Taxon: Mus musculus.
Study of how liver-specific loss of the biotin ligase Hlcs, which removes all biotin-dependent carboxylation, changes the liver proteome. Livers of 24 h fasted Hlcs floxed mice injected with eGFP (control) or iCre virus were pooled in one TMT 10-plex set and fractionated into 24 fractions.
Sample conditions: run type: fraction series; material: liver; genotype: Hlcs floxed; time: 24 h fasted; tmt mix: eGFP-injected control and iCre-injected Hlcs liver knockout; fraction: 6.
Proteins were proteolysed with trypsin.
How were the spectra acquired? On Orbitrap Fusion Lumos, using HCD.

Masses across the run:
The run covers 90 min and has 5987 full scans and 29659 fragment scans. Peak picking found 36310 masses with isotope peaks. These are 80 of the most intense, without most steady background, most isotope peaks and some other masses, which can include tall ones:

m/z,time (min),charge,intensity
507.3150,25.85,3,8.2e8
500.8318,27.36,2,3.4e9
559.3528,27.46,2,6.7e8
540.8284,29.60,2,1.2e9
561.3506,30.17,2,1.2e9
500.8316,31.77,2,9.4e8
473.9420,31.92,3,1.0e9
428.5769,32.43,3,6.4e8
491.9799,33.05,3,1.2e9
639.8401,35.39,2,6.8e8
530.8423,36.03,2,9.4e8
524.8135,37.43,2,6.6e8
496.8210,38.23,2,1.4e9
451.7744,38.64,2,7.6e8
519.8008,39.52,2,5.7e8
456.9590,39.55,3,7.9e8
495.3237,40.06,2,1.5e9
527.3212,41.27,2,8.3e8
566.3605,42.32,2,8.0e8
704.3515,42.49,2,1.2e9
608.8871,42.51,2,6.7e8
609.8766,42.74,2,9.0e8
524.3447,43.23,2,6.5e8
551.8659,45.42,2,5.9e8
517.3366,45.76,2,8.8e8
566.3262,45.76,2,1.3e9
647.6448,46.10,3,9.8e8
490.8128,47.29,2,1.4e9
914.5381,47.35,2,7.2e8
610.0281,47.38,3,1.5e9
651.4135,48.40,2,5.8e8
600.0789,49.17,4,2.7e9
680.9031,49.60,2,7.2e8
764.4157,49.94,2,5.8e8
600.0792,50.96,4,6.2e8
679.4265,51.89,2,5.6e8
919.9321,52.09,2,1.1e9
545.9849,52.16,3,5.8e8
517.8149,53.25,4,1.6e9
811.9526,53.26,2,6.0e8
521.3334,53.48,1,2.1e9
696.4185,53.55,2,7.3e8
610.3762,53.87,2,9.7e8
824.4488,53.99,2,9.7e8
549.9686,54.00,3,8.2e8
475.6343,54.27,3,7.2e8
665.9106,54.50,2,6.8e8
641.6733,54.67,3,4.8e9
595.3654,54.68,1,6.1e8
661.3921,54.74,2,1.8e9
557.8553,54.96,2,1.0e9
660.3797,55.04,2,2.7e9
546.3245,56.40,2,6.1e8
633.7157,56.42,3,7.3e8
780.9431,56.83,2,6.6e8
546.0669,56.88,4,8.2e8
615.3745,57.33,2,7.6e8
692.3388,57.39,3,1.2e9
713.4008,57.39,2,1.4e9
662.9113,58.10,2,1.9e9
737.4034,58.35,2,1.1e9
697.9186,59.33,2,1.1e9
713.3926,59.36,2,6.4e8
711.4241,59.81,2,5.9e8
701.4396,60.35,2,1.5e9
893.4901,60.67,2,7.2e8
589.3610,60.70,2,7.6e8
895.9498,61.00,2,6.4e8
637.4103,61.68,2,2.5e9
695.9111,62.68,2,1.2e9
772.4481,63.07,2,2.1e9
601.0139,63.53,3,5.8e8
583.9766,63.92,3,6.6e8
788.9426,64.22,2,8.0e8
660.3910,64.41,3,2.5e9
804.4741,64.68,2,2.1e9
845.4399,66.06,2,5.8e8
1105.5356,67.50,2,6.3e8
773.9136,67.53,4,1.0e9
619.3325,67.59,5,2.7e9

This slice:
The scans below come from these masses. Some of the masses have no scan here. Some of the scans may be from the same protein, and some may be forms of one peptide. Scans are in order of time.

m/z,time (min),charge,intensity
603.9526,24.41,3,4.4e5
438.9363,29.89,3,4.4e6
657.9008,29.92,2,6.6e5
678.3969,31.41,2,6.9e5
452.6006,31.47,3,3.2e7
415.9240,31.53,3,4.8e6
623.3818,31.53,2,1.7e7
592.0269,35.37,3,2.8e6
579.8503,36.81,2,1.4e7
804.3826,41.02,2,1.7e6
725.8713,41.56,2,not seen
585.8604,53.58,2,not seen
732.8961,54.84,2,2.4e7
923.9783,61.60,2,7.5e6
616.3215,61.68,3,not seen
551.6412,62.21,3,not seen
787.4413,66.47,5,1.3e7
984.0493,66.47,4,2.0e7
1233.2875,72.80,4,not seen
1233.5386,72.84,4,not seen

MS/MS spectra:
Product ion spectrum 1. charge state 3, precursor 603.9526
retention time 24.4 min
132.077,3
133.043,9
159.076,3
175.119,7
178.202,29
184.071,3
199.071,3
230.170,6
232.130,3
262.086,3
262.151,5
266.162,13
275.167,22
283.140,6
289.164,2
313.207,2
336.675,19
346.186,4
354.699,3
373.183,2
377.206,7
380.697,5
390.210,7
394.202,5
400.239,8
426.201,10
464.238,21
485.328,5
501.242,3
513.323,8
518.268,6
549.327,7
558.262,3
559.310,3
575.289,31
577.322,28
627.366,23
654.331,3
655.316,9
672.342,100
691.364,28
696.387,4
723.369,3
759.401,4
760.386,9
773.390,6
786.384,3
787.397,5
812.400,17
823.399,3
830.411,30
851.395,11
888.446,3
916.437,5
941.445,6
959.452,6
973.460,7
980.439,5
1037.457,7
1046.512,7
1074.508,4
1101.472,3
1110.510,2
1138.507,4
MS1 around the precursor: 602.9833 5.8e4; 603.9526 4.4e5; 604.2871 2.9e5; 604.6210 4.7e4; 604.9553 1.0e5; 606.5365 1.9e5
Peak labels: 133.04 -> immonium C(cam), 159.08 -> int GT, 175.12 -> y1+, 230.17 -> whole tag, 262.15 -> y2+, 283.14 -> int PGQ, 336.68 -> y6++, 373.18 -> y3-NH3+, 377.21 -> b1+, 390.21 -> y3+, 400.24 -> b2-CH4SO+, 464.24 -> b2+, 501.24 -> y4-NH3+, 513.32 -> b3-CH4SO+, 518.27 -> y4+, 549.33 -> a3+, 558.26 -> y5-NH3+, 559.31 -> b3-H2O+, 575.29 -> y5+, 577.32 -> b3+, 627.37 -> b4-CH4SO+, 654.33 -> y6-H2O+, 655.32 -> y6-NH3+, 672.34 -> y6+, 691.36 -> b4+, 773.39 -> y7+, 787.40 -> b5-CH4SO+, 812.40 -> y8-H2O+, 823.40 -> a5+, 830.41 -> y8+, 851.40 -> b5+, 916.44 -> b6-CH4SO+, 941.45 -> y9-H2O+, 959.45 -> y9+, 973.46 -> b7-CH4SO+, 980.44 -> b6+, 1037.46 -> b7+, 1074.51 -> b8-CH4SO+, 1101.47 -> y10-H2O+, 1110.51 -> a8+, 1138.51 -> b8+
Putative peptide: (+229.16)-M(+15.99)SINC(+57.02)EGTPGQQSR
P(correct): 0.99
Source protein: Properdin (Cfp, P11680)

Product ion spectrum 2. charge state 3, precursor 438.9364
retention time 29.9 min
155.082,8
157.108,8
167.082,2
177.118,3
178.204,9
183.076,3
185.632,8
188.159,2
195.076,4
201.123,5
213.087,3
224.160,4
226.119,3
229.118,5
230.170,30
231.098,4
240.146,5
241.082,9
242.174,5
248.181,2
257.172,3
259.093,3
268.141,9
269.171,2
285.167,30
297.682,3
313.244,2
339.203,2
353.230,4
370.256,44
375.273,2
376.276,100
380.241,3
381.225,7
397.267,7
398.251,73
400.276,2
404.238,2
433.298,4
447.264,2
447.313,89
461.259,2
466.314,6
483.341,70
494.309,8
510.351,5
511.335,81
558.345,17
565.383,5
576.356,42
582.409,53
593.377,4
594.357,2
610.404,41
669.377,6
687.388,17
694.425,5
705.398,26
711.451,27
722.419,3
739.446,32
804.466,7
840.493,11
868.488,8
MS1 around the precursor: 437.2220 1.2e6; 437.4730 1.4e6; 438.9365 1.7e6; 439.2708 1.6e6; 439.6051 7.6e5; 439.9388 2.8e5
Peak labels: 201.12 -> int VE-CO, 224.16 -> y2++, 229.12 -> int VE, 230.17 -> whole tag, 231.10 -> int EE-CO, 241.08 -> int EE-H2O, 257.17 -> a2+, 259.09 -> int EE, 268.14 -> b2-NH3+, 285.17 -> b2+, 370.26 -> a3+, 376.28 -> y1+, 380.24 -> b3-H2O+, 381.23 -> b3-NH3+, 398.25 -> b3+, 447.31 -> y2+, 461.26 -> b8-H2O++, 483.34 -> a4+, 494.31 -> b4-NH3+, 511.34 -> b4+, 558.35 -> y3-H2O+, 576.36 -> y3+, 582.41 -> a5+, 593.38 -> b5-NH3+, 610.40 -> b5+, 687.39 -> y4-H2O+, 705.40 -> y4+, 711.45 -> a6+, 722.42 -> b6-NH3+, 739.45 -> b6+, 804.47 -> y5+, 840.49 -> a7+, 868.49 -> b7+
Putative peptide: RQIIVEEAK(+229.16)
P(correct): 0.99
Source protein: Cofilin-2 (Cfl2, P45591)

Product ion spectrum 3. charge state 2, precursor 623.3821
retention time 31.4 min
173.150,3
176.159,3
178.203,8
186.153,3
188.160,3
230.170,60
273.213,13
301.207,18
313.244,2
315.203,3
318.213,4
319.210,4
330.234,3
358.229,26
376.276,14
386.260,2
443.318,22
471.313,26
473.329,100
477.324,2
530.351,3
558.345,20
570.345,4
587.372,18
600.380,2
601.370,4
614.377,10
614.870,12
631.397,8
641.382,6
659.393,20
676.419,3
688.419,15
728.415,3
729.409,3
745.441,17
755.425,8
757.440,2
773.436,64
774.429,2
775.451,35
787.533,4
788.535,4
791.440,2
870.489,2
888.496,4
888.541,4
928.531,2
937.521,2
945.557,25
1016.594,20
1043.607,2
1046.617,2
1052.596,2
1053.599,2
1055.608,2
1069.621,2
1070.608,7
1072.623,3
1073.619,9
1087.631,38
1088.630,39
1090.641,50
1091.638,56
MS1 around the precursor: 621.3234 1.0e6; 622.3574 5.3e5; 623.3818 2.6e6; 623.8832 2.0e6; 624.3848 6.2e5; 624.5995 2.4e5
Peak labels: 230.17 -> whole tag, 273.21 -> a1+, 301.21 -> b1+, 330.23 -> a2+, 358.23 -> b2+, 376.28 -> y1+, 443.32 -> a3+, 471.31 -> b3+, 473.33 -> y2+, 530.35 -> a4+, 558.35 -> b4+, 570.35 -> y3-NH3+, 587.37 -> y3+, 614.38 -> precursor-H2O++, 614.87 -> precursor-NH3++, 631.40 -> a5+, 641.38 -> b5-H2O+, 659.39 -> b5+, 688.42 -> y4+, 745.44 -> a6+, 755.43 -> b6-H2O+, 757.44 -> y5-H2O+, 773.44 -> b6+, 775.45 -> y5+, 870.49 -> b7+, 888.54 -> y6+, 928.53 -> y7-NH3+, 945.56 -> y7+
Putative peptide: (+229.16)-AGISTNPK(+229.16)
P(correct): 0.99
Source protein: Thioredoxin reductase 2, mitochondrial (Txnrd2, Q9JLT4)

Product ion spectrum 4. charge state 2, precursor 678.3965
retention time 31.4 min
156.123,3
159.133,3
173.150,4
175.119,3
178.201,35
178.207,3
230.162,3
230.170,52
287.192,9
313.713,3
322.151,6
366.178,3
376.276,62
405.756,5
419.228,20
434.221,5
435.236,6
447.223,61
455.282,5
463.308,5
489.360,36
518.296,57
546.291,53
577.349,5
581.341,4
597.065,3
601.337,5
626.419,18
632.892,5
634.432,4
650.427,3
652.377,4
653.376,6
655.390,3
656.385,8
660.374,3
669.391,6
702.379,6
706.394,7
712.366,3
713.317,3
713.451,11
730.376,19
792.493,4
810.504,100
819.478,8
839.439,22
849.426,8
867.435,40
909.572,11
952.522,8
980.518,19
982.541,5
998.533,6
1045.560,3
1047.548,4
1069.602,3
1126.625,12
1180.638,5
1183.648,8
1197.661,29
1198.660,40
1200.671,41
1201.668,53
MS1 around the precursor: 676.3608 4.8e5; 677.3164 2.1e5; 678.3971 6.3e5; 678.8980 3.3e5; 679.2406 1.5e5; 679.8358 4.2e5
Peak labels: 230.17 -> whole tag, 287.19 -> b1+, 322.15 -> int PSH, 376.28 -> y1+, 405.76 -> y5++, 419.23 -> a2+, 434.22 -> b6++, 435.24 -> int PSHI, 447.22 -> b2+, 489.36 -> y2+, 518.30 -> a3+, 546.29 -> b3+, 626.42 -> y3+, 669.39 -> precursor-H2O++, 702.38 -> a5+, 712.37 -> b5-H2O+, 713.45 -> y4+, 730.38 -> b5+, 792.49 -> y5-H2O+, 810.50 -> y5+, 839.44 -> a6+, 849.43 -> b6-H2O+, 867.44 -> b6+, 909.57 -> y6+, 952.52 -> a7+, 980.52 -> b7+, 1069.60 -> y7+
Putative peptide: (+229.16)-GC(+57.02)VPSHIK(+229.16)
P(correct): 0.99
Source protein: Thioredoxin reductase 2, mitochondrial (Txnrd2, Q9JLT4)

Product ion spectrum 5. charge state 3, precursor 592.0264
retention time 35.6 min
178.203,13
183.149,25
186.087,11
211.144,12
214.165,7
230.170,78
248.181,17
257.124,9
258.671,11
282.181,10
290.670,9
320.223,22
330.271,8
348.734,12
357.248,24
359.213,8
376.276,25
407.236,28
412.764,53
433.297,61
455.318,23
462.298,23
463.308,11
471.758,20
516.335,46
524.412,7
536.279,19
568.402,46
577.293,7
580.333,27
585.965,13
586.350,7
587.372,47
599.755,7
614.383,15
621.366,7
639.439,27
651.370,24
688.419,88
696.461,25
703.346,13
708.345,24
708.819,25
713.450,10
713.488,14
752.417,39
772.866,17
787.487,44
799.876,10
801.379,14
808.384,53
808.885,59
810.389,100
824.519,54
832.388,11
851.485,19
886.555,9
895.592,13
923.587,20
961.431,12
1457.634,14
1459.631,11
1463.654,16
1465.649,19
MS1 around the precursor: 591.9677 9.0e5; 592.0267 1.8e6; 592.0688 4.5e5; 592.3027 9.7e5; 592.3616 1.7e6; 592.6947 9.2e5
Peak labels: 230.17 -> whole tag, 257.12 -> int AGQ, 258.67 -> y3-CH4SO++, 282.18 -> int PIA, 290.67 -> y3++, 320.22 -> b4++, 330.27 -> a1+, 348.73 -> b5++, 376.28 -> y1+, 412.76 -> b6++, 433.30 -> y2+, 455.32 -> b2+, 462.30 -> b7++, 516.34 -> y3-CH4SO+, 568.40 -> b3+, 580.33 -> y3+, 586.35 -> precursor-NH3+++, 587.37 -> y4-CH4SO+, 639.44 -> b4+, 651.37 -> y4+, 688.42 -> y5-CH4SO+, 696.46 -> b5+, 752.42 -> y5+, 787.49 -> y6-CH4SO+, 824.52 -> b6+, 851.49 -> y6+, 886.56 -> y7-CH4SO+, 895.59 -> a7+, 923.59 -> b7+
Putative peptide: K(+229.16)PIAGQVVTAM(+15.99)GK(+229.16)
P(correct): 0.99
Source protein: Paxillin (Pxn, Q8VI36)

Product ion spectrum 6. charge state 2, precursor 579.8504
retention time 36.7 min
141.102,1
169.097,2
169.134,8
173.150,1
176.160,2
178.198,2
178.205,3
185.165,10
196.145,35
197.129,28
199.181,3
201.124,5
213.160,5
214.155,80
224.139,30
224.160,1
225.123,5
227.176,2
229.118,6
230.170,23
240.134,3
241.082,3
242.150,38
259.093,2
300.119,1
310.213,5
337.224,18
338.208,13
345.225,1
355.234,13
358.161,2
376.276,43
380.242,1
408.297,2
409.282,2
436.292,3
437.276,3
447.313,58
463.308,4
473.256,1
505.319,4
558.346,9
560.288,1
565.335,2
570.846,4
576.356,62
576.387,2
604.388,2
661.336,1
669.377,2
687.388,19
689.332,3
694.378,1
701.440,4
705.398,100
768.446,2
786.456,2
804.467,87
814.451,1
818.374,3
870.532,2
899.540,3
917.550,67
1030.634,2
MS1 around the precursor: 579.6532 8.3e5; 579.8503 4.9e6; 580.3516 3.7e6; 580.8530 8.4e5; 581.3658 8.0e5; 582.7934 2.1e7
Against scan 2, this peptide measures about 156.10 Da lighter. The peaks in common include that scan's y1+, y2+, y3+, y4+ and y5+. Shifted by that mass: scan 2's b3+ to 242.15 (b2+ here), b4+ to 355.23 (b3+ here).
Peak labels: 185.17 -> int IV-CO, 199.18 -> int II-CO, 201.12 -> int VE-CO, 213.16 -> int IV, 214.16 -> a2+, 224.14 -> b2-H2O+, 225.12 -> b2-NH3+, 227.18 -> int II, 229.12 -> int VE, 230.17 -> whole tag, 241.08 -> int EE-H2O, 242.15 -> b2+, 259.09 -> int EE, 337.22 -> b3-H2O+, 338.21 -> b3-NH3+, 355.23 -> b3+, 358.16 -> int VEE, 376.28 -> y1+, 436.29 -> b4-H2O+, 437.28 -> b4-NH3+, 447.31 -> y2+, 558.35 -> y3-H2O+, 565.34 -> b5-H2O+, 570.85 -> precursor-H2O++, 576.36 -> y3+, 687.39 -> y4-H2O+, 694.38 -> b6-H2O+, 705.40 -> y4+, 786.46 -> y5-H2O+, 804.47 -> y5+, 899.54 -> y6-H2O+, 917.55 -> y6+, 1030.63 -> y7+
Putative peptide: QIIVEEAK(+229.16)
P(correct): 0.99
Source protein: Cofilin-2 (Cfl2, P45591)

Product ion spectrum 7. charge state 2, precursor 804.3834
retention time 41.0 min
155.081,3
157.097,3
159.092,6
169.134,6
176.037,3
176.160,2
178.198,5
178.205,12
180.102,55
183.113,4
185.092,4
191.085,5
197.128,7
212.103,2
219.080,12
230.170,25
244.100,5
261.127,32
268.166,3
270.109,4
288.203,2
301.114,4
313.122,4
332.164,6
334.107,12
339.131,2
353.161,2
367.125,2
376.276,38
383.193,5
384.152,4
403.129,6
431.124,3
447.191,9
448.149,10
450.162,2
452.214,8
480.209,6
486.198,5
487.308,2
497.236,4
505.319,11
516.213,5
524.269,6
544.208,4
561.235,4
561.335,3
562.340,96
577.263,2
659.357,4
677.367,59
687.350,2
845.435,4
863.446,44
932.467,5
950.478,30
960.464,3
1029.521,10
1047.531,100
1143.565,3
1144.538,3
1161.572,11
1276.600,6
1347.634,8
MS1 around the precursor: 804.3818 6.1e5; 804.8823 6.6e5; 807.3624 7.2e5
Peak labels: 157.10 -> int PS-CO, 159.09 -> immonium W, 185.09 -> int PS, 191.09 -> int M(+15.99)A-CO, 197.13 -> b2-CH4SO+, 212.10 -> int NP, 219.08 -> int M(+15.99)A, 230.17 -> whole tag, 261.13 -> b2+, 268.17 -> b3-CH4SO+, 301.11 -> int ADN, 332.16 -> b3+, 334.11 -> int M(+15.99)AD, 376.28 -> y1+, 383.19 -> b4-CH4SO+, 447.19 -> b4+, 448.15 -> int M(+15.99)ADN, 486.20 -> int PSWD, 487.31 -> y2-H2O+, 497.24 -> b5-CH4SO+, 505.32 -> y2+, 524.27 -> y7++, 544.21 -> b5-NH3+, 561.24 -> b5+, 562.34 -> y3+, 659.36 -> y4-H2O+, 677.37 -> y4+, 845.44 -> y5-H2O+, 863.45 -> y5+, 932.47 -> y6-H2O+, 950.48 -> y6+, 1029.52 -> y7-H2O+, 1047.53 -> y7+, 1143.57 -> y8-H2O+, 1144.54 -> y8-NH3+, 1161.57 -> y8+, 1276.60 -> y9+, 1347.63 -> y10+
Putative peptide: IM(+15.99)ADNPSWDGEK(+229.16)
P(correct): 0.99
Source protein: Pre-mRNA-processing-splicing factor 8 (Prpf8, Q99PV0)

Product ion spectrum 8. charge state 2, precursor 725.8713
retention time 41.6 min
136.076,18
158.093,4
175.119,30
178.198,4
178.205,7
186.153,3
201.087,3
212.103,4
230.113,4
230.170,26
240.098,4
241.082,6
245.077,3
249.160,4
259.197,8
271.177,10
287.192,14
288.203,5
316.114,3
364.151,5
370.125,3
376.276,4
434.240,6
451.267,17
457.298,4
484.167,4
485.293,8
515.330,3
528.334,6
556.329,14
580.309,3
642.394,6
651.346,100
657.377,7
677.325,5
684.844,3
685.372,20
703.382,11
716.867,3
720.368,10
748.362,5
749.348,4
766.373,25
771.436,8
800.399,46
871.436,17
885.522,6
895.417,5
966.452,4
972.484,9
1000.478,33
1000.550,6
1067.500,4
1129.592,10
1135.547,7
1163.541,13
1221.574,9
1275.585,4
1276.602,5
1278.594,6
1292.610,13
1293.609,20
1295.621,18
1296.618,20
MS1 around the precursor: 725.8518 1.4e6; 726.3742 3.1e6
Peak labels: 136.08 -> immonium Y, 158.09 -> y1-NH3+, 175.12 -> y1+, 201.09 -> int AE, 230.17 -> whole tag, 245.08 -> int EN(+0.98), 259.20 -> a1+, 271.18 -> y2-NH3+, 287.19 -> b1+, 288.20 -> y2+, 316.11 -> int AEN(+0.98), 364.15 -> int AEY, 434.24 -> y3-NH3+, 451.27 -> y3+, 457.30 -> a3+, 485.29 -> b3+, 528.33 -> a4+, 556.33 -> b4+, 580.31 -> y4+, 651.35 -> y5+, 657.38 -> a5+, 685.37 -> b5+, 716.87 -> precursor-H2O++, 748.36 -> y6-H2O+, 749.35 -> y6-NH3+, 766.37 -> y6+, 800.40 -> b6+, 871.44 -> b7+, 895.42 -> y7+, 966.45 -> y8+, 972.48 -> a8+, 1000.48 -> b8+, 1067.50 -> y9+, 1135.55 -> a9+, 1163.54 -> b9+
Putative peptide: (+229.16)-GPTAEN(+0.98)AEYLR
P(correct): 0.99
Source protein: Epidermal growth factor receptor (Egfr, Q01279)

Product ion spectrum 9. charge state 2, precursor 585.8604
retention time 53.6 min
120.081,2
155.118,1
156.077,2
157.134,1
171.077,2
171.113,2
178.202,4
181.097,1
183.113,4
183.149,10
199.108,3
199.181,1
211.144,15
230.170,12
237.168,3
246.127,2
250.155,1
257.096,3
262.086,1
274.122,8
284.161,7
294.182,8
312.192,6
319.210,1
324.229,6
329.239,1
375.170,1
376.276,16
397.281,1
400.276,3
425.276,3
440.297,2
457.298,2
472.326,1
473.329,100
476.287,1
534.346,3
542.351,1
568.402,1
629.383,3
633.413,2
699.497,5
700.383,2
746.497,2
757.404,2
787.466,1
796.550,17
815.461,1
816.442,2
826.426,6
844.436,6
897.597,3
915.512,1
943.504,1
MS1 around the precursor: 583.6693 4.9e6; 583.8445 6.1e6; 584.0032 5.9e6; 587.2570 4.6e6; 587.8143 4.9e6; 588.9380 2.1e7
Peak labels: 171.11 -> int TP-CO, 181.10 -> int TP-H2O, 183.15 -> int PL-CO, 199.11 -> int TP, 211.14 -> int PL, 230.17 -> whole tag, 246.13 -> a2+, 262.09 -> int C(+57.02)T, 274.12 -> b2+, 294.18 -> int TPL-H2O, 312.19 -> int TPL, 324.23 -> int PLL, 375.17 -> b3+, 376.28 -> y1+, 425.28 -> int TPLL, 440.30 -> y6-H2O++, 473.33 -> y2+, 568.40 -> y3-H2O+, 699.50 -> y4+, 796.55 -> y5+, 897.60 -> y6+
Putative peptide: LC(+57.02)TPLLPK(+229.16)
P(correct): 0.98
Source protein: Properdin (Cfp, P11680)

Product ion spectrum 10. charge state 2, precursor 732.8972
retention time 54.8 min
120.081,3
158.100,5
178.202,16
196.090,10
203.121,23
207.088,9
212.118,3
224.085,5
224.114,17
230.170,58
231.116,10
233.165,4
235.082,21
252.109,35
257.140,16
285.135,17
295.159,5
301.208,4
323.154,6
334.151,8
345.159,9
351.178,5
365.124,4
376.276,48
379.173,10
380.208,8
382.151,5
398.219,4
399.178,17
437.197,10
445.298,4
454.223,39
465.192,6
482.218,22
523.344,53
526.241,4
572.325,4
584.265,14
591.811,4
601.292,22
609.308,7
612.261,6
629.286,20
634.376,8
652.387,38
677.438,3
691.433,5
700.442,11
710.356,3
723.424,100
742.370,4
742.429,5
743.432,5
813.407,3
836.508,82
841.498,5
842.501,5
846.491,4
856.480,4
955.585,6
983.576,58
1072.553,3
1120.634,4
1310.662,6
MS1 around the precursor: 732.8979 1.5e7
Peak labels: 120.08 -> immonium F, 230.17 -> whole tag, 376.28 -> y1+, 523.34 -> y2+, 609.31 -> b3+, 710.36 -> b4+, 856.48 -> y5+, 1072.55 -> y7+
Putative peptide: (+229.16)-YTDTMTFK(+229.16)
P(correct): 0.90
Source protein: UDP-glucuronosyltransferase 1A9 (Ugt1a9, Q62452)

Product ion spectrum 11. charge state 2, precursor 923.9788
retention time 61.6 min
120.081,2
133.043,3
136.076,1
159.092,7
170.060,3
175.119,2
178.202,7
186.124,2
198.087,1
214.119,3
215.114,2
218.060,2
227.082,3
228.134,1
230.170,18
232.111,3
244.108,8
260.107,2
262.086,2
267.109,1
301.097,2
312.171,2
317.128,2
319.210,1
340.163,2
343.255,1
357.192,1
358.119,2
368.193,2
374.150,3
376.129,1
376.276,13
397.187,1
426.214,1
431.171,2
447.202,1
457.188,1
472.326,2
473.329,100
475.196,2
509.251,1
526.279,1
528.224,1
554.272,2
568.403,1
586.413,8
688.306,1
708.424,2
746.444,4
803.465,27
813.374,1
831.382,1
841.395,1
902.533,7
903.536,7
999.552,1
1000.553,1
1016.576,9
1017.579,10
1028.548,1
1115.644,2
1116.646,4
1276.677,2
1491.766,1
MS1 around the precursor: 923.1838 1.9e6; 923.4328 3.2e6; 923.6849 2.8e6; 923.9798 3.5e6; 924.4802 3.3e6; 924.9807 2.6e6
Peak labels: 133.04 -> immonium C(cam), 159.09 -> immonium W, 186.12 -> int VN-CO, 214.12 -> int VN, 218.06 -> int GC(+57.02), 228.13 -> int GLG, 230.17 -> whole tag, 232.11 -> int C(+57.02)V-CO, 244.11 -> b2+, 260.11 -> int C(+57.02)V, 262.09 -> int TC(+57.02), 317.13 -> int VGC(+57.02), 357.19 -> b3+, 374.15 -> int C(+57.02)VN, 376.13 -> int GGTC(+57.02), 376.28 -> y1+, 431.17 -> int NVGC(+57.02), 473.33 -> y2+, 475.20 -> int TC(+57.02)VN, 554.27 -> b6-H2O+, 568.40 -> y3-H2O+, 586.41 -> y3+, 746.44 -> y4+, 803.47 -> y5+, 813.37 -> b8-H2O+, 831.38 -> b8+, 902.53 -> y6+, 903.54 -> y6+ 13C, 999.55 -> y7-NH3+, 1000.55 -> y7-NH3+ 13C, 1016.58 -> y7+, 1017.58 -> y7+ 13C, 1115.64 -> y8+
Putative peptide: WGLGGTC(+57.02)VNVGC(+57.02)IPK(+229.16)
P(correct): 0.99
Source protein: Thioredoxin reductase 2, mitochondrial (Txnrd2, Q9JLT4) (or a close relative)

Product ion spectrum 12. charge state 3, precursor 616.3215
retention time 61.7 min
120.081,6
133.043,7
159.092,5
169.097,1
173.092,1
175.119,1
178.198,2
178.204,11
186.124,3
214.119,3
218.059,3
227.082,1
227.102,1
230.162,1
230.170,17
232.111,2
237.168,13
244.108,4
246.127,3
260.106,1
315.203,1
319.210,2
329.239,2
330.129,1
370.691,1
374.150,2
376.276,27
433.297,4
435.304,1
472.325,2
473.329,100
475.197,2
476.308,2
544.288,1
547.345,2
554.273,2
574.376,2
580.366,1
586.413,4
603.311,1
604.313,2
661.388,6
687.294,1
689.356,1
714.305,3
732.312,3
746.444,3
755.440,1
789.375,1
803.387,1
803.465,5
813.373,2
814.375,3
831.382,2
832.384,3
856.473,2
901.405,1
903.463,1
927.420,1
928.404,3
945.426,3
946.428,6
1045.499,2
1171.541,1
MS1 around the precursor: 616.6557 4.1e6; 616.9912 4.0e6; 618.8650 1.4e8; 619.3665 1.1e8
Same neutral mass as scan 11, at another charge and at about the same time. Shared peaks include scan 11's b2+, b8+, y1+, y2+, y3+, y4+ and y5+.
Peak labels: 133.04 -> immonium C(cam), 159.09 -> immonium W, 186.12 -> int VN-CO, 214.12 -> int VN, 218.06 -> int GC(+57.02), 230.17 -> whole tag, 232.11 -> int C(+57.02)V-CO, 237.17 -> y2++, 244.11 -> b2+, 260.11 -> int C(+57.02)V, 374.15 -> int C(+57.02)VN, 376.28 -> y1+, 473.33 -> y2+, 475.20 -> int TC(+57.02)VN, 554.27 -> b6-H2O+, 586.41 -> y3+, 714.31 -> b7-H2O+, 732.31 -> b7+, 746.44 -> y4+, 803.39 -> a8+, 803.47 -> y5+, 813.37 -> b8-H2O+, 831.38 -> b8+, 927.42 -> b9-H2O+, 928.40 -> b9-NH3+, 945.43 -> b9+
Putative peptide: WGLGGTC(+57.02)VNVGC(+57.02)IPK(+229.16)
P(correct): 0.99
Source protein: Thioredoxin reductase 2, mitochondrial (Txnrd2, Q9JLT4) (or a close relative)

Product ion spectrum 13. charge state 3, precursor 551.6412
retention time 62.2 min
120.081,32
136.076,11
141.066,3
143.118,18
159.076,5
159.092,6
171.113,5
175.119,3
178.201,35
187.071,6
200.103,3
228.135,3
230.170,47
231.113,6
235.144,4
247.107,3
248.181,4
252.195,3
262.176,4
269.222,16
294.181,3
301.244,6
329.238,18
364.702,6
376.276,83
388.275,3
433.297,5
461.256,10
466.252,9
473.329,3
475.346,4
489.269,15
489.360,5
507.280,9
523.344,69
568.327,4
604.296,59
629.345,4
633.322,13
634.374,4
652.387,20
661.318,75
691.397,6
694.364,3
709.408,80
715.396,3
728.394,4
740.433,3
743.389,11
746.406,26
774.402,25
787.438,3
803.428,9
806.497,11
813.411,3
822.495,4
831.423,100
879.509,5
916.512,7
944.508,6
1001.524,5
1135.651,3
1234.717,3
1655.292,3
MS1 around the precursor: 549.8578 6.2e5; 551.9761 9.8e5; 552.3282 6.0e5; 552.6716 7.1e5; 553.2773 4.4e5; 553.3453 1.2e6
Peak labels: 120.08 -> immonium F, 143.12 -> int GI-CO, 159.08 -> int GE-CO, 171.11 -> int GI, 187.07 -> int GE, 228.14 -> int GIG, 230.17 -> whole tag, 262.18 -> y2++, 301.24 -> a1+, 329.24 -> b1+, 376.28 -> y1+, 489.27 -> b2+, 523.34 -> y2+, 604.30 -> b3+, 633.32 -> a4+, 634.37 -> y3-H2O+, 652.39 -> y3+, 661.32 -> b4+, 691.40 -> y4-H2O+, 709.41 -> y4+, 746.41 -> a5+, 774.40 -> b5+, 803.43 -> a6+, 813.41 -> b6-H2O+, 822.50 -> y5+, 831.42 -> b6+, 879.51 -> y6+, 916.51 -> a7+, 944.51 -> b7+, 1001.52 -> b8+
Putative peptide: (+229.16)-VC(+57.02)N(+0.98)GIGIGEFK(+229.16)
P(correct): 0.99
Source protein: Epidermal growth factor receptor (Egfr, Q01279)

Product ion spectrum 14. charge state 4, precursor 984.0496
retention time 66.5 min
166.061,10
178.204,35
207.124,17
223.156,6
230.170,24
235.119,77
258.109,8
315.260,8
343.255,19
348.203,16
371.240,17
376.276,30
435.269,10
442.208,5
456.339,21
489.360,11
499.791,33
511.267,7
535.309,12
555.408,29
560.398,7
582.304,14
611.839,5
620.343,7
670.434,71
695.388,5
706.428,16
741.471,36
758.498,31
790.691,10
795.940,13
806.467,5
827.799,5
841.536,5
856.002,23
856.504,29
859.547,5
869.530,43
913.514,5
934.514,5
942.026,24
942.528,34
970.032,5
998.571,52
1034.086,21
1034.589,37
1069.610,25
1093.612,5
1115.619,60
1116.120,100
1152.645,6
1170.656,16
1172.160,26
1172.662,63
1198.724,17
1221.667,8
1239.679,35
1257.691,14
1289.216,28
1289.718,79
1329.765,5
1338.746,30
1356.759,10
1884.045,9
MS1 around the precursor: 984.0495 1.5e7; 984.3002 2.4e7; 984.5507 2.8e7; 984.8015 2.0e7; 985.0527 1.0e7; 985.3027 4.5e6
Peak labels: 207.12 -> int PH-CO, 230.17 -> whole tag, 235.12 -> int PH, 258.11 -> int QE, 315.26 -> a1+, 343.26 -> b1+, 348.20 -> int PHI, 371.24 -> y5-NH3++, 376.28 -> y1+, 456.34 -> b2+, 489.36 -> y2+, 511.27 -> int PHIY, 555.41 -> b3+, 560.40 -> y3+, 582.30 -> int PHIYA, 670.43 -> b4+, 695.39 -> int PHIYAI, 706.43 -> y11++, 741.47 -> b5+, 758.50 -> y5+, 795.94 -> b13++, 806.47 -> y13++, 841.54 -> y6-H2O+, 856.00 -> y14++, 856.50 -> y14++ 13C, 859.55 -> y6+, 869.53 -> b6+, 913.51 -> y15++, 942.03 -> y16++, 942.53 -> y16++ 13C, 998.57 -> b7+, 1034.09 -> y18++, 1034.59 -> y18++ 13C, 1069.61 -> b8+, 1115.62 -> y19++, 1116.12 -> y19++ 13C, 1152.65 -> b9-H2O+, 1170.66 -> b9+, 1172.16 -> y20++, 1172.66 -> y20++ 13C, 1198.72 -> y9+, 1239.68 -> b10-H2O+, 1257.69 -> b10+, 1289.22 -> y22++, 1289.72 -> y22++ 13C, 1338.75 -> y23++, 1356.76 -> b11+
Putative peptide: (+229.16)-IIVDAQEATSVPHIYAIGDVAEGRPELTPTAIK(+229.16)
P(correct): 0.99
Source protein: Thioredoxin reductase 2, mitochondrial (Txnrd2, Q9JLT4)

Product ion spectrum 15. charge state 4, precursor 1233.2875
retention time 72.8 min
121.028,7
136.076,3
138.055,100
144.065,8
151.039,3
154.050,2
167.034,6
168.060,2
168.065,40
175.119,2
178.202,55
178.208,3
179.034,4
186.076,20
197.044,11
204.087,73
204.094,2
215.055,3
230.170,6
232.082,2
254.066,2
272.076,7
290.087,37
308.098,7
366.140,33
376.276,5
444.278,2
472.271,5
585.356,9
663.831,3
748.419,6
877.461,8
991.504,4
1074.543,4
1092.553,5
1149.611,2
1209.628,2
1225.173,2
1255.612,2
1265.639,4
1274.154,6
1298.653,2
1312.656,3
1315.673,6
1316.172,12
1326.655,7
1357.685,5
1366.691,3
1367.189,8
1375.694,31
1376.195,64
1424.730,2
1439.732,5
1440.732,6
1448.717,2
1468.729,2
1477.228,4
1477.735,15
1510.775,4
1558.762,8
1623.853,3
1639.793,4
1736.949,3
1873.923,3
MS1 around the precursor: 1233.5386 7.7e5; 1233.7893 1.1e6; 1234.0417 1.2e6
Peak labels: 136.08 -> immonium Y, 138.06 -> HexNAc fragment oxonium, 144.07 -> HexNAc fragment oxonium, 168.07 -> HexNAc-2H2O oxonium, 175.12 -> y1+, 186.08 -> HexNAc-H2O oxonium, 204.09 -> HexNAc oxonium, 230.17 -> whole tag, 290.09 -> NeuGc-H2O oxonium, 308.10 -> NeuGc oxonium, 366.14 -> HexHexNAc oxonium, 444.28 -> a3+, 472.27 -> b3+, 585.36 -> b4+, 748.42 -> b5+, 877.46 -> b6+, 991.50 -> b7+, 1074.54 -> b8-H2O+, 1092.55 -> b8+, 1255.61 -> b9+, 1274.15 -> Y0++, 1298.65 -> a10+, 1326.66 -> b10+, 1375.69 -> Y1++, 1376.20 -> Y1++ 13C, 1439.73 -> b11+, 1440.73 -> b11+ 13C, 1448.72 -> Y1+Fuc++, 1477.23 -> Y2++, 1510.78 -> b12+, 1623.85 -> b13+, 1736.95 -> b14+
Putative peptide: (+229.16)-GNALYENTYALAILSNYGTN(+2382.82)R
P(correct): 0.90
Source protein: Epidermal growth factor receptor (Egfr, Q01279)

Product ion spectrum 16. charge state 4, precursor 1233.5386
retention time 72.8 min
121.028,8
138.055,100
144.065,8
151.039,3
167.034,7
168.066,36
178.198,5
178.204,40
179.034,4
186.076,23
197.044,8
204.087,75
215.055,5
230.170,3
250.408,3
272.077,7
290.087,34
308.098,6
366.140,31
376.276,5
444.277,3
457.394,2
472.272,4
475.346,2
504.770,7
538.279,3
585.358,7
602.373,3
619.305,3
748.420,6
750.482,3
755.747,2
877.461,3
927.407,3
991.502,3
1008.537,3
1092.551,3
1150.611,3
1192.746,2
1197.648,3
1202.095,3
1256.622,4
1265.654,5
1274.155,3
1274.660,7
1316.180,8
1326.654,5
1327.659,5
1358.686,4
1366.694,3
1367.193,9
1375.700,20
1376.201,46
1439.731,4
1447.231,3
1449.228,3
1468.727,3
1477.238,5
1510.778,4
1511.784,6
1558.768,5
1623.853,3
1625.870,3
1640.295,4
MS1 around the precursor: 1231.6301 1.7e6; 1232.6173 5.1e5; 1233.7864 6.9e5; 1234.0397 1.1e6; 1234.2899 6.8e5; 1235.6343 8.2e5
Peak labels: 138.06 -> HexNAc fragment oxonium, 144.07 -> HexNAc fragment oxonium, 168.07 -> HexNAc-2H2O oxonium, 186.08 -> HexNAc-H2O oxonium, 204.09 -> HexNAc oxonium, 230.17 -> whole tag, 366.14 -> HexHexNAc oxonium, 444.28 -> a3+, 472.27 -> b3+, 585.36 -> b4+, 748.42 -> b5+, 877.46 -> b6+, 991.50 -> b7+, 1092.55 -> b8+, 1274.16 -> Y0++, 1274.66 -> Y0++ 13C, 1326.65 -> b10+, 1327.66 -> b10+ 13C, 1375.70 -> Y1++, 1376.20 -> Y1++ 13C, 1439.73 -> b11+, 1477.24 -> Y2++, 1510.78 -> b12+, 1511.78 -> b12+ 13C, 1623.85 -> b13+
Putative peptide: (+229.16)-GNALYENTYALAILSNYGTNR with an N-glycan of about 2384 Da, composition not settled
P(correct): 0.90
Source protein: Epidermal growth factor receptor (Egfr, Q01279)

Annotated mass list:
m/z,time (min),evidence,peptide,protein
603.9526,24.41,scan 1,(+229.16)-M(+15.99)SINC(+57.02)EGTPGQQSR,Cfp
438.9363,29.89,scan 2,RQIIVEEAK(+229.16),Cfl2
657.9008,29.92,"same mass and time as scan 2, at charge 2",RQIIVEEAK(+229.16),Cfl2
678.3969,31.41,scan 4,(+229.16)-GC(+57.02)VPSHIK(+229.16),Txnrd2
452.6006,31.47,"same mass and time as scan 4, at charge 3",(+229.16)-GC(+57.02)VPSHIK(+229.16),Txnrd2
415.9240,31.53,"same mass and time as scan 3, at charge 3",(+229.16)-AGISTNPK(+229.16),Txnrd2
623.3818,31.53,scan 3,(+229.16)-AGISTNPK(+229.16),Txnrd2
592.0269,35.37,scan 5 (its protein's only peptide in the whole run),K(+229.16)PIAGQVVTAM(+15.99)GK(+229.16),Pxn (rests on one peptide)
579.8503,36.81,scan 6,QIIVEEAK(+229.16),Cfl2
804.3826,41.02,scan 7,IM(+15.99)ADNPSWDGEK(+229.16),Prpf8
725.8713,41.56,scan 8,(+229.16)-GPTAEN(+0.98)AEYLR,Egfr
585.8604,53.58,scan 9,LC(+57.02)TPLLPK(+229.16),Cfp
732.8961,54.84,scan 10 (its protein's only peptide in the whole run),(+229.16)-YTDTMTFK(+229.16),Ugt1a9 (rests on one peptide)
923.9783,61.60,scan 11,WGLGGTC(+57.02)VNVGC(+57.02)IPK(+229.16),Txnrd2 (or a close relative)
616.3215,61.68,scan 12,WGLGGTC(+57.02)VNVGC(+57.02)IPK(+229.16),Txnrd2 (or a close relative)
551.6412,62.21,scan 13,(+229.16)-VC(+57.02)N(+0.98)GIGIGEFK(+229.16),Egfr
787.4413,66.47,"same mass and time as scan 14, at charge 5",(+229.16)-IIVDAQEATSVPHIYAIGDVAEGRPELTPTAIK(+229.16),Txnrd2
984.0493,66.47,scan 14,(+229.16)-IIVDAQEATSVPHIYAIGDVAEGRPELTPTAIK(+229.16),Txnrd2
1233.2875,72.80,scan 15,(+229.16)-GNALYENTYALAILSNYGTN(+2382.82)R,Egfr
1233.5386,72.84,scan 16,(+229.16)-GNALYENTYALAILSNYGTNR carrying about 2384 Da of N-glycan of unsettled composition,Egfr

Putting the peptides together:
- Scans 1 and 9: 2 peptides of Properdin (Cfp, P11680). These scans cover residues 328-341 and 401-408 of its 464 residues.
- Scans 2 and 6: 2 peptides of Cofilin-2 (Cfl2, P45591). These scans cover residues 45-53 of its 166 residues.
- Scans 3, 4, 11, 12 and 14: 4 peptides of Thioredoxin reductase 2, mitochondrial (Txnrd2, Q9JLT4). These scans cover residues 80-94, 278-285, 330-337 and 341-373 of its 524 residues. 1 of the peptides could also come from a close relative.
- Scans 8, 13, 15 and 16: 3 peptides of Epidermal growth factor receptor (Egfr, Q01279). These scans cover residues 109-129, 336-346 and 1189-1199 of its 1210 residues.